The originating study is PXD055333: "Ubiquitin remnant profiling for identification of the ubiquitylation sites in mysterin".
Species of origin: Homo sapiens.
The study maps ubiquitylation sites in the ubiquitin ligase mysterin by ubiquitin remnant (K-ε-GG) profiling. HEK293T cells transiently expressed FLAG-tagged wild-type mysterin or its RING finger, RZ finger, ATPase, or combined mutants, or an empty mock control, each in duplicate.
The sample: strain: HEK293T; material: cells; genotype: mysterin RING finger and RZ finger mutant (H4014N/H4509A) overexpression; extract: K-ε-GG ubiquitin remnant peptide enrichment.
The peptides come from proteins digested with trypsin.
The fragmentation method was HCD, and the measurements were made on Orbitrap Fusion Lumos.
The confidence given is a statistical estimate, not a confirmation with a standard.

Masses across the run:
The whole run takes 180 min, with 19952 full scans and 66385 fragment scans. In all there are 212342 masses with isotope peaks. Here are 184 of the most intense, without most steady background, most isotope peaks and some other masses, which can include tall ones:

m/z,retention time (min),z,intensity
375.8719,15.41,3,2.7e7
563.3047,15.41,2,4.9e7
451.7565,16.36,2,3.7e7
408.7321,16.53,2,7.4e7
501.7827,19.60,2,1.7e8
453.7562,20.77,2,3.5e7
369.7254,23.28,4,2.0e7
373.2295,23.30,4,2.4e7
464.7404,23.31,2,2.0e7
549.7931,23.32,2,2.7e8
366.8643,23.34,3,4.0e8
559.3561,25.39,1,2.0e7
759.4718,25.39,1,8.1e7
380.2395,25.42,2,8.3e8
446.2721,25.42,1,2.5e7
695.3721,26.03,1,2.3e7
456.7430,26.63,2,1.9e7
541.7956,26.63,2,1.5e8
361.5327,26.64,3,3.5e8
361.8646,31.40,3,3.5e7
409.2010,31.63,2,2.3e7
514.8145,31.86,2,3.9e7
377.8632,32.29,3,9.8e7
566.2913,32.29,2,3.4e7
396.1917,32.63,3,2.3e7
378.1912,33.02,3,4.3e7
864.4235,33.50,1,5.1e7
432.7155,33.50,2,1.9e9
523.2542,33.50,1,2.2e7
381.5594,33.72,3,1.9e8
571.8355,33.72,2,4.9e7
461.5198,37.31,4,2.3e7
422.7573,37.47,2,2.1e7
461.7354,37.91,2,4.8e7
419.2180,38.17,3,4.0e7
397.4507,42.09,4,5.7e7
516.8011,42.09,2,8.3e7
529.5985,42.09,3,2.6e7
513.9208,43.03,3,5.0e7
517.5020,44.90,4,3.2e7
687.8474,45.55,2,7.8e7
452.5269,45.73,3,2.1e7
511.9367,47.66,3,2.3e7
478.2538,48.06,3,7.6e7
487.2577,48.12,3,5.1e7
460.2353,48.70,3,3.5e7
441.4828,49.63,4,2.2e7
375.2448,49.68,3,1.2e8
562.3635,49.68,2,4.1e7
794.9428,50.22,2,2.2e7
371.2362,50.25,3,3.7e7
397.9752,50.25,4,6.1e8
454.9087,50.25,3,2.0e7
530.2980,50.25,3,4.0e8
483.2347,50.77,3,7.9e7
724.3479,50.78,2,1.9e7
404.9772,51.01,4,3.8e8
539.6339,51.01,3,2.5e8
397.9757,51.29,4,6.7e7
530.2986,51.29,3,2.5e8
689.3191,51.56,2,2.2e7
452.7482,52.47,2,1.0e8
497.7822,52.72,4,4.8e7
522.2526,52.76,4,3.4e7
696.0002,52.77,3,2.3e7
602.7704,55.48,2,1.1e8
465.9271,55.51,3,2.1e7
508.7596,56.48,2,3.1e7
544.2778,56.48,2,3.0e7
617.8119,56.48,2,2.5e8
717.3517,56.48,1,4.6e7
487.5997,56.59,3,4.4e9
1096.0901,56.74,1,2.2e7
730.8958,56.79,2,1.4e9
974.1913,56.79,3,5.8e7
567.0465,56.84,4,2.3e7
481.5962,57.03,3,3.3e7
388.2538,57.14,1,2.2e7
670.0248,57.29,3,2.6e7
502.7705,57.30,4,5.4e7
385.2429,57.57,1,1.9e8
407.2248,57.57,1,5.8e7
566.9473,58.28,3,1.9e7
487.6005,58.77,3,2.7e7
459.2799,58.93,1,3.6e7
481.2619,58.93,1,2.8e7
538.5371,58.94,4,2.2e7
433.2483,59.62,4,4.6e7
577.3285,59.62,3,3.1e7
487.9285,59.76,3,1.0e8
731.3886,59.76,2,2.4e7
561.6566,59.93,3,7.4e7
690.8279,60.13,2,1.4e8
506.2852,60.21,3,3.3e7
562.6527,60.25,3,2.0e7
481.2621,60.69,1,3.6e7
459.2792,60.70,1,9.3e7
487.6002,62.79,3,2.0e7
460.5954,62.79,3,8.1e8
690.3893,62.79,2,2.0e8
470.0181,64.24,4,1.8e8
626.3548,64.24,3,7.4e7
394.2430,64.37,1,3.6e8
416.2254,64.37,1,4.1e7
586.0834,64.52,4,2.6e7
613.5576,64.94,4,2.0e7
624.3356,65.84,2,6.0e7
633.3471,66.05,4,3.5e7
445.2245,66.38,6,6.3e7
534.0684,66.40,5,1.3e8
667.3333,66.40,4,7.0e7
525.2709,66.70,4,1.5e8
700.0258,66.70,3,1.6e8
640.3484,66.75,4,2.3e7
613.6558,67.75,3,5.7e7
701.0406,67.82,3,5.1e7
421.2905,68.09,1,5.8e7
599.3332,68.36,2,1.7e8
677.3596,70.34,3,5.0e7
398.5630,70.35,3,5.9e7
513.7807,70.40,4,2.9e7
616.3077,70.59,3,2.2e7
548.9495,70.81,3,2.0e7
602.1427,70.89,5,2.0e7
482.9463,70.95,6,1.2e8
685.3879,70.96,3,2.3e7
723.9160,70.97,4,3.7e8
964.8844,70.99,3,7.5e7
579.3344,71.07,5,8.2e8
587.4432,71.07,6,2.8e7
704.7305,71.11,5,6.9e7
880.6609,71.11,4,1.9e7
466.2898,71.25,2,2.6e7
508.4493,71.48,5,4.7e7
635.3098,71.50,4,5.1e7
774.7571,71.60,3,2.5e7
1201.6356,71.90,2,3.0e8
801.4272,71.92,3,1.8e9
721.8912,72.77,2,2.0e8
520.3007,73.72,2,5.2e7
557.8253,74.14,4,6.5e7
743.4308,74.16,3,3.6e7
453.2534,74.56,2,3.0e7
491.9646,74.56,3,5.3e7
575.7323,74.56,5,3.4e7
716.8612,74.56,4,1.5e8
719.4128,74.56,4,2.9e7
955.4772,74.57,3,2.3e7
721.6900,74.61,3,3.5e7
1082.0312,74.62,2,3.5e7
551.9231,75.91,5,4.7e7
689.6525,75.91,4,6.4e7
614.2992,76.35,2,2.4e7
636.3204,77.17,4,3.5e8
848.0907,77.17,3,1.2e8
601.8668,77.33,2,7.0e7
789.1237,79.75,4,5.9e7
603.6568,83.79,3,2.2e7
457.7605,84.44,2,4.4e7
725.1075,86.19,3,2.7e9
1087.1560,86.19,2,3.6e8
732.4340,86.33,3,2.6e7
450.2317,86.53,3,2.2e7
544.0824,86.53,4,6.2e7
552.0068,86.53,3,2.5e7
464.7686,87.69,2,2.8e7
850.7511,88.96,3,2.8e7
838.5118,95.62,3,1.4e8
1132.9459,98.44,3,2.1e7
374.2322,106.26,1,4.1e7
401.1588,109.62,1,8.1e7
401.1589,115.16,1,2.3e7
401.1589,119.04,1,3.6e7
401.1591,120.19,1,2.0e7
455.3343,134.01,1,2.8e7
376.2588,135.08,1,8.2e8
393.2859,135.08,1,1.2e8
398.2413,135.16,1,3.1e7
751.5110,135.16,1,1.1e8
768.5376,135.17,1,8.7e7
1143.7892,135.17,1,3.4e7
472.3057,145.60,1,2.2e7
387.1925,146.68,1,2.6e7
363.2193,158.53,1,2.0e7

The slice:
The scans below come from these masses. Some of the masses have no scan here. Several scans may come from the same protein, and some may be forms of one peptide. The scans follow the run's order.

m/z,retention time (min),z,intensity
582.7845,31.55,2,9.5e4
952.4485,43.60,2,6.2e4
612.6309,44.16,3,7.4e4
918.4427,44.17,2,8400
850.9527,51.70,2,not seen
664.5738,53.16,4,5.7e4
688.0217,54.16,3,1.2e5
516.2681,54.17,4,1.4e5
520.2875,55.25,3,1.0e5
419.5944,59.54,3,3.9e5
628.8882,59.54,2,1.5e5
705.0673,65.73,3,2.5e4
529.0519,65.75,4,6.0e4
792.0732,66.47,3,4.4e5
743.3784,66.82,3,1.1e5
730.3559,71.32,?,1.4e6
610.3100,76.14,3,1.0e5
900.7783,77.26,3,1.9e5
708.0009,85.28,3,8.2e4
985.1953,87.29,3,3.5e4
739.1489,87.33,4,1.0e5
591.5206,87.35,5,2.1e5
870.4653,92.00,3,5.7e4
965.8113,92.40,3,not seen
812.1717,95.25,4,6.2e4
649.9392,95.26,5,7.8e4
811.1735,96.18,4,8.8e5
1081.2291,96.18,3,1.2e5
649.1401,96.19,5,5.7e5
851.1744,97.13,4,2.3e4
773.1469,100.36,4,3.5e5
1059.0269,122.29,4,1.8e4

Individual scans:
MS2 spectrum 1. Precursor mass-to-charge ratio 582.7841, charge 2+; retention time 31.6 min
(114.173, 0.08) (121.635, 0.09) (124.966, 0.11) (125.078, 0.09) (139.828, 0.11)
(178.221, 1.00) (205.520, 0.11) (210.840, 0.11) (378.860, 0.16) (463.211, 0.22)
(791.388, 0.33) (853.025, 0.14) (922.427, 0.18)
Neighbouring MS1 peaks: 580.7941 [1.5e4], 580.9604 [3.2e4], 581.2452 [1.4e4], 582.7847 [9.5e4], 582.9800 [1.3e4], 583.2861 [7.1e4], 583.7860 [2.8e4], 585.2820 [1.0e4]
Assigned peaks:
y3	463.211
y6	791.388
y7	922.427
Shortlist:
1. K(+114.04)MNTIQC(+57.02)R, 90%
From: HEAT repeat-containing protein 3 (HEATR3, Q7Z4Q2)

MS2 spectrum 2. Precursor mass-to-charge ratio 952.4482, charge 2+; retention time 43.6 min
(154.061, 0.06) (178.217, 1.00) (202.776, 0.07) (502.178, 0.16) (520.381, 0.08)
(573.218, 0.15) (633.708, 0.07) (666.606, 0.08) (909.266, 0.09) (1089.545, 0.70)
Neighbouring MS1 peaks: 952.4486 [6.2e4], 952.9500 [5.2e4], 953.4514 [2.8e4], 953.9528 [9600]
Assigned peaks:
y10	1089.545
b4	502.178
b5	573.218
Shortlist:
1. (+42.01)-SDQEAK(+114.04)PSTEDLGDKK, 60%
From: Small ubiquitin-related modifier 1 (SUMO1, P63165), if the peptide is right

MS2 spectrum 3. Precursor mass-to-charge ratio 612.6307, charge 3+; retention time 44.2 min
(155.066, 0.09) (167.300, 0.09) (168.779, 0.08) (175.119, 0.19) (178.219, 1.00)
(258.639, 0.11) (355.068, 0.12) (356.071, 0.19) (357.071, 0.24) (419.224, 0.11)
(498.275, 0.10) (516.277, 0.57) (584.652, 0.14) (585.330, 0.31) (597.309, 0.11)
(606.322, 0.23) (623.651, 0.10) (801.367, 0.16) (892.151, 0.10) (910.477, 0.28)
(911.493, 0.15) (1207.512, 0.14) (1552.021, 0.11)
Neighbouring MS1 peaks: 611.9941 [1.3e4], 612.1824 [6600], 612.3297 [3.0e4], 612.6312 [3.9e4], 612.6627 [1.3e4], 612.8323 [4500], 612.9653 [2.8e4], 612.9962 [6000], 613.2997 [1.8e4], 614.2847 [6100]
Assigned peaks:
y4	419.224
y5	516.277
y5(2+)	258.639
b6	801.367
b9	1207.512
y5-H2O	498.275
Shortlist:
1. K(+114.04)QAEETYENIPGQSK, 90%
From: Importin-5 (IPO5, O00410)

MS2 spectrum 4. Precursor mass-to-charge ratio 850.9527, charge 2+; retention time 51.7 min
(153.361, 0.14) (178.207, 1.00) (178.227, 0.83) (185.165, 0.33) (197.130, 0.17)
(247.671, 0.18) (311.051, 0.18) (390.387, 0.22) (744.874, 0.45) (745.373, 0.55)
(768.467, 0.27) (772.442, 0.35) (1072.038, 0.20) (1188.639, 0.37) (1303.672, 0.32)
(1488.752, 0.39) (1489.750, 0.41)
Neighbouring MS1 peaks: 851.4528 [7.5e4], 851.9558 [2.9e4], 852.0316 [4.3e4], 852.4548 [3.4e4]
Assigned peaks:
y5	772.442
y9	1188.639
y10	1303.672
y12	1488.752
y12(2+)	744.874
a2	185.165
y12(2+) M+1	745.373
y12 M+1	1489.750
Shortlist:
1. VIGQDSSEIHFK(+114.04)VK, 65%
2. VIGQDSSEIHFKVK(+114.04), 25%
Localization is not certain.
From: Small ubiquitin-related modifier 1 (SUMO1, P63165) (or a close relative)

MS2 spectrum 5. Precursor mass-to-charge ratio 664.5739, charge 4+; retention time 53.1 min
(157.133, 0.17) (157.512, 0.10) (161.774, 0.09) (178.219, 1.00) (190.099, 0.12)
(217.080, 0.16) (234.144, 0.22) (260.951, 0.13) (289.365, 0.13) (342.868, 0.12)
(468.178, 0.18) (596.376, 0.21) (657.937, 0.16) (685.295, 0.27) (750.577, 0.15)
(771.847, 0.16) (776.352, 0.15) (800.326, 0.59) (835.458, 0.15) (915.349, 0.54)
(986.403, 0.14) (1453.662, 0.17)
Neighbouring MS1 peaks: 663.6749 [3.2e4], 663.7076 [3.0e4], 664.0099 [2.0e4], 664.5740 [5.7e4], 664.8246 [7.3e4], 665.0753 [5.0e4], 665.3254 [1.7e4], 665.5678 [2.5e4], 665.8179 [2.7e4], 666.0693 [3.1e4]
Assigned peaks:
y2	234.144
y5	685.295
y6	800.326
y7	915.349
b6	596.376
b15(2+)	835.458
a2	157.133
Shortlist:
1. ALKPSVK(+114.04)VYAAEPSNADDC(+57.02)YQSK, 80%
2. ALK(+114.04)PSVKVYAAEPSNADDC(+57.02)YQSK, 5%
Localization is not certain.
From: Serine racemase (SRR, Q9GZT4)

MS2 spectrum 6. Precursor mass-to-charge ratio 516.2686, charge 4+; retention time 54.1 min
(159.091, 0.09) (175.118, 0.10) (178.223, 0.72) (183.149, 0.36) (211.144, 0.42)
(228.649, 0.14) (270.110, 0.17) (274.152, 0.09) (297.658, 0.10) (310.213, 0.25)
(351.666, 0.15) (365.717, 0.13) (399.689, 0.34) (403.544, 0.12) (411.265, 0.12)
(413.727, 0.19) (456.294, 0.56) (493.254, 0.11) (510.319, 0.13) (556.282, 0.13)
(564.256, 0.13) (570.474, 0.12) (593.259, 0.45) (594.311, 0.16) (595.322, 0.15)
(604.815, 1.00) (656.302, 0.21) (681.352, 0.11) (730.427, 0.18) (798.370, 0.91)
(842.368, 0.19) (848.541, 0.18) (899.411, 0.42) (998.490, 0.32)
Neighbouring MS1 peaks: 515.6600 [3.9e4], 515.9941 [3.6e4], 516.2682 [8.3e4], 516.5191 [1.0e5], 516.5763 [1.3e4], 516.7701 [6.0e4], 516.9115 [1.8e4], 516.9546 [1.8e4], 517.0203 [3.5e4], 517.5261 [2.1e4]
Assigned peaks:
y1	175.118
y4	564.256
y6	798.370
y6(2+)	399.689
y7	899.411
y8	998.490
y9(2+)	556.282
y10(2+)	604.815
y10(3+)	403.544
b3	270.110
LP-CO internal	183.149
LP internal	211.144
PLV internal	310.213
Shortlist:
1. GPDAASK(+114.04)LPLVTPHTQC(+57.02)R, 90%
From: 26S proteasome regulatory subunit 4 (PSMC1, P62191)

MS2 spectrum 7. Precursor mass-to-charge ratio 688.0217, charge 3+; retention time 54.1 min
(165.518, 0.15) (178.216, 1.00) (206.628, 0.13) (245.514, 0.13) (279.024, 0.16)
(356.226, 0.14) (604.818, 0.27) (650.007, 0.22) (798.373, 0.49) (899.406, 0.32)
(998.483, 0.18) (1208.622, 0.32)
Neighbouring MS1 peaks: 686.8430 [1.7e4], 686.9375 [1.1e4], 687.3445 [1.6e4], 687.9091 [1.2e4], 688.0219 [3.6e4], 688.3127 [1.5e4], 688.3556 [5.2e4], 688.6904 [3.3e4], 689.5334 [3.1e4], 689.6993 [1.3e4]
The same neutral mass as scan 6, in a different charge state and at about the same time. The peaks in common include that scan's y6, y7, y8 and y10(2+).
Assigned peaks:
y6	798.373
y7	899.406
y8	998.483
y10	1208.622
y10(2+)	604.818
Shortlist:
1. GPDAASK(+114.04)LPLVTPHTQC(+57.02)R, 60%
From: 26S proteasome regulatory subunit 4 (PSMC1, P62191), if the peptide is right

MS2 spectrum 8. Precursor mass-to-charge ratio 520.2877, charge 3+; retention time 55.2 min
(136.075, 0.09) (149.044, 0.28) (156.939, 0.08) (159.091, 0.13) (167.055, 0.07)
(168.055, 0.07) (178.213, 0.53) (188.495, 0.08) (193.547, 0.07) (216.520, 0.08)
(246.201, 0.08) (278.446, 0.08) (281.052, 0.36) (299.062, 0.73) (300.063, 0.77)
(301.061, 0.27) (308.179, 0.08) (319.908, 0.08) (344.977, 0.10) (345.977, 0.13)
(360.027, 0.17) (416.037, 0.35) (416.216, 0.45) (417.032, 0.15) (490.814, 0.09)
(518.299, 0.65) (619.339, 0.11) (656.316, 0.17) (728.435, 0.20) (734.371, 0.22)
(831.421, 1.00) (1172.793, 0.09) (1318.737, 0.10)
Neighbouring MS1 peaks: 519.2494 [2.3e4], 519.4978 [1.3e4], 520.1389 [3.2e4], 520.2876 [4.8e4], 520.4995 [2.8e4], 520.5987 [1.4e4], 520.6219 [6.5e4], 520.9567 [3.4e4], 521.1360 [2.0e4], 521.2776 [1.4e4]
Assigned peaks:
y4	619.339
y5	734.371
y6	831.421
y6(2+)	416.216
b4	518.299
b5(2+)	308.179
b6	728.435
Shortlist:
1. KIEFPLPDEKTK(+114.04), 45%
2. KIEFPLPDEK(+114.04)TK, 45%
Localization is not certain.
From: 26S proteasome regulatory subunit 4 (PSMC1, P62191)

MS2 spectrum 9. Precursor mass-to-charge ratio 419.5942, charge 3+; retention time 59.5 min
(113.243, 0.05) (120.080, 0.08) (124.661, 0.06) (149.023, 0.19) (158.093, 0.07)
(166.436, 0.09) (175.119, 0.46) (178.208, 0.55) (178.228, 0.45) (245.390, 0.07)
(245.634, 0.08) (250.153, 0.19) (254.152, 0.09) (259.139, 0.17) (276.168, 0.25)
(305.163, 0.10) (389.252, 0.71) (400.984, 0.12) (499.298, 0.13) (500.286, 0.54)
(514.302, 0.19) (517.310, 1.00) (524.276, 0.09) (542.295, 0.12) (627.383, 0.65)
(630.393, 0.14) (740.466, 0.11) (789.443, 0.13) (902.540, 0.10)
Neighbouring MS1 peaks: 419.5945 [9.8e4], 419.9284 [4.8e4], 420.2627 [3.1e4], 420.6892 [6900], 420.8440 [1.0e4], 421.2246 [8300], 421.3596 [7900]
Assigned peaks:
y1	175.119
y2	276.168
y3	389.252
y4	517.310
y5	630.393
b4	514.302
b5	627.383
b6	740.466
y1-NH3	158.093
y2-NH3	259.139
y4-H2O	499.298
y4-NH3	500.286
y4-H2O(2+)	250.153
Shortlist:
1. LK(+114.04)ASLLQLTR, 99%
From: Kinetochore protein Spc24 (SPC24, Q8NBT2)

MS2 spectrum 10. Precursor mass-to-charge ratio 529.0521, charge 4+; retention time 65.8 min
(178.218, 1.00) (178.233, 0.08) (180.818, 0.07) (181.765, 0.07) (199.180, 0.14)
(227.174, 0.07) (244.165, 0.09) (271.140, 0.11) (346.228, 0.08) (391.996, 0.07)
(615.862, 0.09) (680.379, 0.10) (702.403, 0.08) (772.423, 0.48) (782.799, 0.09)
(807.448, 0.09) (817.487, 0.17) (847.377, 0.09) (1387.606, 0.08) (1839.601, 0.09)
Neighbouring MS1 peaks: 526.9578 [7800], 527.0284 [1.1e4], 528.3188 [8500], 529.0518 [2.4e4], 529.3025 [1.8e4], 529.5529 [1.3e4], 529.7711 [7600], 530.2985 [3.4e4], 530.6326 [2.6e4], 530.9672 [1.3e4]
Assigned peaks:
y6	702.403
y11(2+)	615.862
y12(2+)	680.379
y14(2+)	772.423
b2	227.174
a2	199.180
Shortlist:
1. LITK(+114.04)PSEGTTLRVEDLVK, 90%
From: Double-strand break repair protein MRE11 (MRE11, P49959)

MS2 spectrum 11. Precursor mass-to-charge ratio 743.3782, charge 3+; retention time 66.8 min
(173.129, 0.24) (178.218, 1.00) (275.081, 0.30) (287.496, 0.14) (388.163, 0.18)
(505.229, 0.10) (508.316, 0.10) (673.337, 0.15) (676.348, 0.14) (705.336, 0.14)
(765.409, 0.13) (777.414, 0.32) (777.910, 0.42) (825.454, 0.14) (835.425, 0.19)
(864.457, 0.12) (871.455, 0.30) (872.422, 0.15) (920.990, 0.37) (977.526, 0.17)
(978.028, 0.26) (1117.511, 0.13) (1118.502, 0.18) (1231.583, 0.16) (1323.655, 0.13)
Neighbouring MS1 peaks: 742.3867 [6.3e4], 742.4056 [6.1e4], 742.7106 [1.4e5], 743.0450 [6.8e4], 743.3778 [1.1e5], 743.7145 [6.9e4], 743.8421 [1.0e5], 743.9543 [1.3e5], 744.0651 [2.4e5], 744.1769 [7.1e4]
Assigned peaks:
y8	864.457
y15(2+)	871.455
y16(2+)	920.990
y17(2+)	977.526
b2	275.081
b3	388.163
y6-H2O	676.348
y17(2+) M+1	978.028
Shortlist:
1. NC(+57.02)LVGENHVVK(+114.04)VADFGLSR, 60%
From: Tyrosine-protein kinase ABL2 (ABL2, P42684), if the peptide is right

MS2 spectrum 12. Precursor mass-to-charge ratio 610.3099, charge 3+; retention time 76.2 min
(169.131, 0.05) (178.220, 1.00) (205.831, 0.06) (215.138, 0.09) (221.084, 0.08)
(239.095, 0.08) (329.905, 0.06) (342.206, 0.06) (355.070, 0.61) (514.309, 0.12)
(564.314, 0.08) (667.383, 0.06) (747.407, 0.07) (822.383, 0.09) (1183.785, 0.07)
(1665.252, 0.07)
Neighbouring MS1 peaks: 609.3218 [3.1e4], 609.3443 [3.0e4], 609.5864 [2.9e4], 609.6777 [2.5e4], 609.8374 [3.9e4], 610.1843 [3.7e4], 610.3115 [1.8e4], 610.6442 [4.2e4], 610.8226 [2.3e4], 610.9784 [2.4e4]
Assigned peaks:
y4	564.314
y6	822.383
b5	747.407
Shortlist:
1. IK(+114.04)DYLLM(+15.99)EEEFIR, 90%
From: 26S proteasome regulatory subunit 4 (PSMC1, P62191)

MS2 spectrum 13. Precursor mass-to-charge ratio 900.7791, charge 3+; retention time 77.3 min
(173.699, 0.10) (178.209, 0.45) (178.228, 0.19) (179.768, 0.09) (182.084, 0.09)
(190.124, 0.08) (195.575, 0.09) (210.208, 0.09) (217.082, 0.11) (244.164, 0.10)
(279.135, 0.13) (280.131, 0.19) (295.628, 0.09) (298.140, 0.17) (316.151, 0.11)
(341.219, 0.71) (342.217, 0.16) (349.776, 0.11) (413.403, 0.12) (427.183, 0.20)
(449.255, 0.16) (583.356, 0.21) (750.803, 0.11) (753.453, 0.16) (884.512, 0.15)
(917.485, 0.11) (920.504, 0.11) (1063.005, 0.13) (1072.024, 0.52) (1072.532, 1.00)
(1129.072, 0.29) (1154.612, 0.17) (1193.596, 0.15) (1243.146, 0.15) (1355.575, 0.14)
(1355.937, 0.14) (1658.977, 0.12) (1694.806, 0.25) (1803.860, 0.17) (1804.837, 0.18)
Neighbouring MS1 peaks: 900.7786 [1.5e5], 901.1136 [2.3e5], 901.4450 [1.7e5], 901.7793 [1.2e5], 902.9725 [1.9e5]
Assigned peaks:
y2	244.164
y3	341.219
y4	583.356
y6	753.453
y7	884.512
y13	1694.806
y17(2+)	1072.024
b2	217.082
b3	316.151
b3-H2O	298.140
b4-H2O	427.183
y17(2+) M+1	1072.532
Shortlist:
1. ESVELPLTHPEYYEEMGIK(+114.04)PPK, 90%
From: 26S proteasome regulatory subunit 4 (PSMC1, P62191)

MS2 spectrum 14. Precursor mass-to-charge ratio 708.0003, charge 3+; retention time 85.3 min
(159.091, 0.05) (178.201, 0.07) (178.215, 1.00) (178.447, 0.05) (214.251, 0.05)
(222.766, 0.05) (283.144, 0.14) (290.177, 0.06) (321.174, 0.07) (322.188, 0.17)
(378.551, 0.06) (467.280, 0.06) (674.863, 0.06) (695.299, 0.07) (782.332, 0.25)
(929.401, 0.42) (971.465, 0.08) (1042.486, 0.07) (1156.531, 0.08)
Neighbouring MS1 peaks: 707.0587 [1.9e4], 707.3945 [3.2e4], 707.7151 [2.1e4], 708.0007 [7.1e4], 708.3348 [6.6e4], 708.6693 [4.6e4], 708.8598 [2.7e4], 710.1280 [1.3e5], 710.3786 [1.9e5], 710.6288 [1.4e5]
Assigned peaks:
y2	322.188
y5	695.299
y6	782.332
y7	929.401
y8	1042.486
y9	1156.531
a2	283.144
Shortlist:
1. YFGDK(+114.04)IQNIFSEEDFR, 90%
From: 2-oxoglutarate and iron-dependent oxygenase domain-containing protein 3 (OGFOD3, Q6PK18)

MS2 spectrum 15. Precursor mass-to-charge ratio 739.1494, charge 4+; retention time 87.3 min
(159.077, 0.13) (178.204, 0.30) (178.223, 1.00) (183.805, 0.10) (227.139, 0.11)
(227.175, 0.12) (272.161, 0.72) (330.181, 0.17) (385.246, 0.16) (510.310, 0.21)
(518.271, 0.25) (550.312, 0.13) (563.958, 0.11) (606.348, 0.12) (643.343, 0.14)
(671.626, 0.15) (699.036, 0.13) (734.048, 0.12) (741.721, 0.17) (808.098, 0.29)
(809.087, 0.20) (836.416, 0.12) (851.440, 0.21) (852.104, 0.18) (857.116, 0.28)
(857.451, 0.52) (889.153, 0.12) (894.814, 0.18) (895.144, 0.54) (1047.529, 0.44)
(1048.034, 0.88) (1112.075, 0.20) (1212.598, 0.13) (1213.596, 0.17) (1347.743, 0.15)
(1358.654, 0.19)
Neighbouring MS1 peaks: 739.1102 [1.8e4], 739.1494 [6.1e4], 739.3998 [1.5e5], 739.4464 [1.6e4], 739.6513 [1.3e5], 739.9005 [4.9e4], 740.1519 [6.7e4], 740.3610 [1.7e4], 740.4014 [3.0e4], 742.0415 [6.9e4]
Assigned peaks:
y4	518.271
y11	1358.654
y17(2+)	1047.529
y20(3+)	808.098
y21(3+)	857.116
y22(3+)	894.814
b2	159.077
b3	272.161
b4	385.246
y21(3+) M+1	857.451
y22(3+) M+1	895.144
y17(2+) M+1	1048.034
Shortlist:
1. SAIIFSIKPLQFHIFAEDQLHHSFK, 90%
From: Glucoside xylosyltransferase 1 (GXYLT1, Q4G148)

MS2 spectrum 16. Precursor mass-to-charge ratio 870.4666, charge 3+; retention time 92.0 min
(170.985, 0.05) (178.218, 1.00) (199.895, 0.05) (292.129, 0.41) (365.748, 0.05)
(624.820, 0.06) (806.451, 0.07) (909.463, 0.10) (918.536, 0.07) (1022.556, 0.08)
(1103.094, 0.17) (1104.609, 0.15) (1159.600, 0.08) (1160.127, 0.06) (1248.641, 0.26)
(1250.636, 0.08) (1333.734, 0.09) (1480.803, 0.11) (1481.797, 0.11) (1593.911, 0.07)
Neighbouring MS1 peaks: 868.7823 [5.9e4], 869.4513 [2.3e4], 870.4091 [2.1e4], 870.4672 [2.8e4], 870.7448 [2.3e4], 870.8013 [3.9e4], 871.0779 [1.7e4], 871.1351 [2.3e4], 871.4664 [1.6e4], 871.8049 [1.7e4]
Assigned peaks:
y7	918.536
y11	1333.734
y12	1480.803
y19(2+)	1103.094
b2	292.129
y12 M+1	1481.797
Shortlist:
1. YQIPLSADQLFTQSVLDK(+114.04)SLTK, 85%
2. YQIPLSADQLFTQSVLDKSLTK(+114.04), 5%
Localization is not certain.
From: Probable helicase with zinc finger domain (HELZ, P42694)

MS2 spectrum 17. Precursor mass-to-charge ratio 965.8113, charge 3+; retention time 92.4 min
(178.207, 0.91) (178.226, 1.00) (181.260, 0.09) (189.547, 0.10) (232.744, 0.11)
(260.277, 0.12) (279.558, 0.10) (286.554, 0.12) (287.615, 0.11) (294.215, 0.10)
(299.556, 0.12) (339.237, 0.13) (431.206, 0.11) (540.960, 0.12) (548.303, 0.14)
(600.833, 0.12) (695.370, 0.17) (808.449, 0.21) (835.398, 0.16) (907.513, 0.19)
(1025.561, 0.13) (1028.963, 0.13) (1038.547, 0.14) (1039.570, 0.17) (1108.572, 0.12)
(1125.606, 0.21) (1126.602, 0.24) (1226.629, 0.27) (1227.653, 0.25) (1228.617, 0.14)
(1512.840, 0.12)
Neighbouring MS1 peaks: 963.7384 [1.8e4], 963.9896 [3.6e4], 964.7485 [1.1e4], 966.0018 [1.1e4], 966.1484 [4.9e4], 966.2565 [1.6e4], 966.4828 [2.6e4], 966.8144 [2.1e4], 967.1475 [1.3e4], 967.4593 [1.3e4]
Assigned peaks:
y3	548.303
y4	695.370
y5	808.449
y6	907.513
y7	1038.547
y8	1125.606
y9	1226.629
b15(2+)	835.398
y8-NH3	1108.572
PLK internal	339.237
y8 M+1	1126.602
Shortlist:
1. DMTPLKPAEMQEANLTSMVLFMK(+114.04)R, 90%
From: Putative pre-mRNA-splicing factor ATP-dependent RNA helicase DHX32 (DHX32, Q7L7V1)

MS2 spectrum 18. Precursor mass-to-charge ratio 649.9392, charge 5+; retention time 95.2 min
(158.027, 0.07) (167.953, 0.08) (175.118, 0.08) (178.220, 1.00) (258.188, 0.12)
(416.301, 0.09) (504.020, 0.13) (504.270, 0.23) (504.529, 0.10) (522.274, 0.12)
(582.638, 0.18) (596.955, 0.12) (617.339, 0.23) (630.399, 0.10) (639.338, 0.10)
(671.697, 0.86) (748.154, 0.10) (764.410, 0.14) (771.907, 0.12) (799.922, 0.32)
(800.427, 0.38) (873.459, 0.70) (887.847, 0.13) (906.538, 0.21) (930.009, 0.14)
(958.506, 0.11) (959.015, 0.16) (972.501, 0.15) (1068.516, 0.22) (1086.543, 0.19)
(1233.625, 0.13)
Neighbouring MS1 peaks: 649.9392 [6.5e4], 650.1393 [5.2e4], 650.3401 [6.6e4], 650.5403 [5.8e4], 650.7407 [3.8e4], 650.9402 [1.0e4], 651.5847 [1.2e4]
Assigned peaks:
y1	175.118
y3	416.301
y4(2+)	258.188
y5	630.399
y7	906.538
y13(2+)	799.922
y14(2+)	873.459
y14(3+)	582.638
y15(2+)	930.009
y16(2+)	958.506
y16(3+)	639.338
y17(3+)	671.697
b5	522.274
b8	972.501
b9	1086.543
b10	1233.625
b6-H2O	617.339
b7-H2O	764.410
b9-H2O	1068.516
y13(2+) M+1	800.427
y16(2+) M+1	959.015
Shortlist:
1. EAALHIFW(+3.99)NFPGIFGNQQQHYLDVIKR, 90%
From: Importin-5 (IPO5, O00410)

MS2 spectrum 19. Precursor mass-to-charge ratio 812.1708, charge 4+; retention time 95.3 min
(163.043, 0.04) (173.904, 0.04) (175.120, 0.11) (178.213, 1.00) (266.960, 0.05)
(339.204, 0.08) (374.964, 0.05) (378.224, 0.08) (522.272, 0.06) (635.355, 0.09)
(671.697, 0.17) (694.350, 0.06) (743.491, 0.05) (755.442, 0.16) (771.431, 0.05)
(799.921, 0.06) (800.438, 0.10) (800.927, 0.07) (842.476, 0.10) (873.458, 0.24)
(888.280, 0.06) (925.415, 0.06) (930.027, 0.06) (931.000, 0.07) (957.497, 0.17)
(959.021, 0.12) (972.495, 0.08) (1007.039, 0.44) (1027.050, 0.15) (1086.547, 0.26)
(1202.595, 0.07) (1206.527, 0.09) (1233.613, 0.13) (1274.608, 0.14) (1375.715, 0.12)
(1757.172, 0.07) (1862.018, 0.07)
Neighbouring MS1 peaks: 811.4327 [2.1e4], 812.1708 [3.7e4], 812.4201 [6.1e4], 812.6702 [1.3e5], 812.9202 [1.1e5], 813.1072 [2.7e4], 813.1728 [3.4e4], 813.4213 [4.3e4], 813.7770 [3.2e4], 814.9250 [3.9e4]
Assigned peaks:
y1	175.120
y6	743.491
y12(2+)	771.431
y13(2+)	799.921
y14(2+)	873.458
y17(2+)	1007.039
y17(3+)	671.697
b5	522.272
b6	635.355
b8	972.495
b9	1086.547
b10	1233.613
b12(2+)	694.350
Shortlist:
1. EAALHIFW(+3.99)NFPGIFGNQQQHYLDVIKR, 40%
From: Importin-5 (IPO5, O00410), if the peptide is right

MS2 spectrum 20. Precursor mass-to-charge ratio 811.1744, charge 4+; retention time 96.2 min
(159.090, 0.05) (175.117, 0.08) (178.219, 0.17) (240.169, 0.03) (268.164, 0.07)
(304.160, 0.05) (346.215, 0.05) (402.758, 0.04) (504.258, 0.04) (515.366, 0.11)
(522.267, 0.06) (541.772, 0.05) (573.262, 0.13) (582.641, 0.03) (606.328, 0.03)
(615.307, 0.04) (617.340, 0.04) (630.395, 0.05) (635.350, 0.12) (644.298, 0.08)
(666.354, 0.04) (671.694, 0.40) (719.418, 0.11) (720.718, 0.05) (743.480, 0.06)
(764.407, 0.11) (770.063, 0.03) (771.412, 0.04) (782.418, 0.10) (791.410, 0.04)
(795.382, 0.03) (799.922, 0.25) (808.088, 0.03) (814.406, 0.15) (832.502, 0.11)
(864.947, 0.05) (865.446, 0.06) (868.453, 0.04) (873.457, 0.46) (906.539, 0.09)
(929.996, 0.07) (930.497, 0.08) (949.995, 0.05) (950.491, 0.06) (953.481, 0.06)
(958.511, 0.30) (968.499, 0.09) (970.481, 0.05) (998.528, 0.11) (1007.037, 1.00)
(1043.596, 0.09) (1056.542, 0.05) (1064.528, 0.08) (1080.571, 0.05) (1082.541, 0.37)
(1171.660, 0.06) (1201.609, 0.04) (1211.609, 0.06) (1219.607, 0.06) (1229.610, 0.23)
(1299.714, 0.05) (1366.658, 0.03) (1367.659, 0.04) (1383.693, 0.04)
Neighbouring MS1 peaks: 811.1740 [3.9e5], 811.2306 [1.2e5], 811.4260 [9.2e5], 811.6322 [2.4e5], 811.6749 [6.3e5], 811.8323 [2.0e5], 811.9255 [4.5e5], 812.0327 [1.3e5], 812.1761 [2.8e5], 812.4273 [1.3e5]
Against scan 18, this peptide measures about 3.99 Da lighter. Recurring here: that scan's y5, y7, y13(2+), y14(2+), y14(3+), y15(2+), y16(2+) and y17(3+). Moved by the same mass: that scan's b8 to 968.499, b9 to 1082.541, b10 to 1229.610.
Assigned peaks:
y1	175.117
y4	515.366
y5	630.395
y6	743.480
y7	906.539
y8	1043.596
y9	1171.660
y10	1299.714
y12(2+)	771.412
y13(2+)	799.922
y14(2+)	873.457
y14(3+)	582.641
y15(2+)	929.996
y16(2+)	958.511
y17(2+)	1007.037
y17(3+)	671.694
y18(2+)	1080.571
y18(3+)	720.718
b5	522.267
b6	635.350
b7	782.418
b8	968.499
b9	1082.541
b9(2+)	541.772
b10	1229.610
b10(2+)	615.307
b12	1383.693
y13-NH3(2+)	791.410
y14-NH3(2+)	864.947
y16-NH3(2+)	949.995
y17-NH3(2+)	998.528
b5-H2O	504.258
b6-H2O	617.340
b7-H2O	764.407
b8-H2O	950.491
b9-H2O	1064.528
b10-H2O	1211.609
b12-NH3	1366.658
a10	1201.609
PGI internal	268.164
immonium W	159.090
y14-NH3(2+) M+1	865.446
y15(2+) M+1	930.497
b12-NH3 M+1	1367.659
Shortlist:
1. EAALHIFWNFPGIFGNQQQHYLDVIKR, 99%
From: Importin-5 (IPO5, O00410)

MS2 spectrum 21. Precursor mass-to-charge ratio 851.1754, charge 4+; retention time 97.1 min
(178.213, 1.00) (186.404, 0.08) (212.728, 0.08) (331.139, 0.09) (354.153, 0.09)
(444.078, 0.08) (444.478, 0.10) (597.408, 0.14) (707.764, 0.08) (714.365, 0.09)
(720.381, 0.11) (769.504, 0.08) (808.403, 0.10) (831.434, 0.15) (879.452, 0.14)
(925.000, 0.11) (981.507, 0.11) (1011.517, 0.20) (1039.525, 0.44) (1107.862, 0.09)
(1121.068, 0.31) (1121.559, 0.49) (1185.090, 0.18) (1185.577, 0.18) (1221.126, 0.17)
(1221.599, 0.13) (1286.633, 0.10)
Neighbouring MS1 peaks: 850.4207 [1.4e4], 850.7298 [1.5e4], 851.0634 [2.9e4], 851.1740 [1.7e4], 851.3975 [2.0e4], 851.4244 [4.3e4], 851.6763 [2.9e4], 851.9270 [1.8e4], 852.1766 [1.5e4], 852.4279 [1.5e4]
Assigned peaks:
y5	597.408
y15(2+)	925.000
y18(2+)	1039.525
y19(2+)	1121.068
y20(2+)	1185.090
b9	831.434
b8-H2O	714.365
Shortlist:
1. QAAAYGLGVMAQYGGDNYRPFC(+57.02)TEALPLLVR, 60%
From: Importin-5 (IPO5, O00410), if the peptide is right

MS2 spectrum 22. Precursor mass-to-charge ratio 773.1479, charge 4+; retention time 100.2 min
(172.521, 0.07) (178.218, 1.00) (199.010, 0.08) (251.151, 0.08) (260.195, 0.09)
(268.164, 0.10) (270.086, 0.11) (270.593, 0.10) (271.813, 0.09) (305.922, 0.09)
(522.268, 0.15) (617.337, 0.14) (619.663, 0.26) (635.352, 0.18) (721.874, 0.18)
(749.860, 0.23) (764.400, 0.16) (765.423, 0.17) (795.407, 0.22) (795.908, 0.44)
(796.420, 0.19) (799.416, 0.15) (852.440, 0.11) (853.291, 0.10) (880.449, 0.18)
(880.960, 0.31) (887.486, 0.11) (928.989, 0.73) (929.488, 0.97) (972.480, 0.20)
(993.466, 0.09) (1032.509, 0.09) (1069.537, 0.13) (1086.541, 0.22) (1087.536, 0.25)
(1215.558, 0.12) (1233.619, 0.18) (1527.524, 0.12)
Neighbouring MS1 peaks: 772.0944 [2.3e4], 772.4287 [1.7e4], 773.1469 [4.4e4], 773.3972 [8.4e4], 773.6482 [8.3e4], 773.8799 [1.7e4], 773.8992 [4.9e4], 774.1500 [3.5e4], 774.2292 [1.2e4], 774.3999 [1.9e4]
Assigned peaks:
y2	260.195
y7	887.486
y12(2+)	721.874
y13(2+)	795.407
y15(2+)	880.449
y16(2+)	928.989
y16(3+)	619.663
b5	522.268
b6	635.352
b8	972.480
b9	1086.541
b10	1233.619
b6-H2O	617.337
b7-H2O	764.400
PGI internal	268.164
y16(2+) M+1	929.488
b9 M+1	1087.536
Shortlist:
1. EAALHIFW(+3.99)NFPGIFGNQQQHYLDVIK, 40%
From: Importin-5 (IPO5, O00410), if the peptide is right

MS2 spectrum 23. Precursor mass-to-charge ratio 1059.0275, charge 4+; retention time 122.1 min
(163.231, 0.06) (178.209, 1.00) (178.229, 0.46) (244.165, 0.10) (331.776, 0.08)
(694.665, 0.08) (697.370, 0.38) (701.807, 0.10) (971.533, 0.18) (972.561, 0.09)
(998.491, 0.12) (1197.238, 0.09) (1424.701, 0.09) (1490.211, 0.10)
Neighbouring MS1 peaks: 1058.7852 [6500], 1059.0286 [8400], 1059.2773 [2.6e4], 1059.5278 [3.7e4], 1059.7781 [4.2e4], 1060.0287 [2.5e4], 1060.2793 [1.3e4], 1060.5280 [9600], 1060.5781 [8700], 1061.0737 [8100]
Assigned peaks:
y2	244.165
y9	971.533
b6	697.370
b9	998.491
Shortlist:
1. HFADLLPGFLQAVNDSC(+57.02)YQNDDSVLK(+114.04)SLVEIADTVPK, 60%
From: Importin-5 (IPO5, O00410), if the peptide is right

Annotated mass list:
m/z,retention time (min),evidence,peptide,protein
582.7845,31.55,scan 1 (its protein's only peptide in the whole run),K(+114.04)MNTIQC(+57.02)R,HEATR3 (rests on one peptide)
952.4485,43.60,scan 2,(+42.01)-SDQEAK(+114.04)PSTEDLGDKK (uncertain),"SUMO1, if the peptide is right"
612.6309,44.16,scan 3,K(+114.04)QAEETYENIPGQSK,IPO5
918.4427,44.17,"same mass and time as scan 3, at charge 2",K(+114.04)QAEETYENIPGQSK,IPO5
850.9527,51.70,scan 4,VIGQDSSEIHFK(+114.04)VK (site uncertain),SUMO1 (or a close relative)
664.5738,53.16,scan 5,ALKPSVK(+114.04)VYAAEPSNADDC(+57.02)YQSK (site uncertain),SRR
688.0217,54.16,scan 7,GPDAASK(+114.04)LPLVTPHTQC(+57.02)R (uncertain),"PSMC1, if the peptide is right"
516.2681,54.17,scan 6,GPDAASK(+114.04)LPLVTPHTQC(+57.02)R,PSMC1
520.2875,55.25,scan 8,KIEFPLPDEKTK(+114.04) (site uncertain),PSMC1
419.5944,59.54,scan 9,LK(+114.04)ASLLQLTR,SPC24
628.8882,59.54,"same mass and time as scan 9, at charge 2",LK(+114.04)ASLLQLTR,SPC24
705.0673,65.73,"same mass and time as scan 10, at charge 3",LITK(+114.04)PSEGTTLRVEDLVK,MRE11
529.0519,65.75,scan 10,LITK(+114.04)PSEGTTLRVEDLVK,MRE11
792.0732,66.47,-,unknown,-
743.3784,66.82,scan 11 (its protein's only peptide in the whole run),NC(+57.02)LVGENHVVK(+114.04)VADFGLSR (uncertain),"ABL2, if the peptide is right (rests on one peptide)"
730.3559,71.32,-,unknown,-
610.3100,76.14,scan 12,IK(+114.04)DYLLM(+15.99)EEEFIR,PSMC1
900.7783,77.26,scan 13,ESVELPLTHPEYYEEMGIK(+114.04)PPK,PSMC1
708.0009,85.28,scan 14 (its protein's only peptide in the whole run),YFGDK(+114.04)IQNIFSEEDFR,OGFOD3 (rests on one peptide)
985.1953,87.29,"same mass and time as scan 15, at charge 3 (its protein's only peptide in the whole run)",SAIIFSIKPLQFHIFAEDQLHHSFK,GXYLT1 (rests on one peptide)
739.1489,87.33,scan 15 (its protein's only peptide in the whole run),SAIIFSIKPLQFHIFAEDQLHHSFK,GXYLT1 (rests on one peptide)
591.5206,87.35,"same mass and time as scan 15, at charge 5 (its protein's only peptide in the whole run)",SAIIFSIKPLQFHIFAEDQLHHSFK,GXYLT1 (rests on one peptide)
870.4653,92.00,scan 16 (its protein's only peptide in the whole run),YQIPLSADQLFTQSVLDK(+114.04)SLTK (site uncertain),HELZ (rests on one peptide)
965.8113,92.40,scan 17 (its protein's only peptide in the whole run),DMTPLKPAEMQEANLTSMVLFMK(+114.04)R,DHX32 (rests on one peptide)
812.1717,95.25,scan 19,EAALHIFW(+3.99)NFPGIFGNQQQHYLDVIKR (only a guess),"IPO5, if the peptide is right"
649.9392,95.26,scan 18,EAALHIFW(+3.99)NFPGIFGNQQQHYLDVIKR,IPO5
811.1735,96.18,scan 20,EAALHIFWNFPGIFGNQQQHYLDVIKR,IPO5
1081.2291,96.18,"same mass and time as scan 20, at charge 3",EAALHIFWNFPGIFGNQQQHYLDVIKR,IPO5
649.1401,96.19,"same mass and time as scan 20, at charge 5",EAALHIFWNFPGIFGNQQQHYLDVIKR,IPO5
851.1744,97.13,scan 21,QAAAYGLGVMAQYGGDNYRPFC(+57.02)TEALPLLVR (uncertain),"IPO5, if the peptide is right"
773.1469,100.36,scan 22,EAALHIFW(+3.99)NFPGIFGNQQQHYLDVIK (only a guess),"IPO5, if the peptide is right"
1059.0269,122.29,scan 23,HFADLLPGFLQAVNDSC(+57.02)YQNDDSVLK(+114.04)SLVEIADTVPK (uncertain),"IPO5, if the peptide is right"

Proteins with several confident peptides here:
- Scans 3, 18 and 20: 2 peptides of Importin-5 (IPO5, O00410). These scans cover residues 27-41 and 149-175 of its 1097 residues. Scans 19, 21, 22 and 23 may belong here too.
- Scans 6, 8, 12 and 13: 4 peptides of 26S proteasome regulatory subunit 4 (PSMC1, P62191). These scans cover residues 42-59, 68-80, 199-220 and 350-361 of its 440 residues. Scan 7 may belong here too.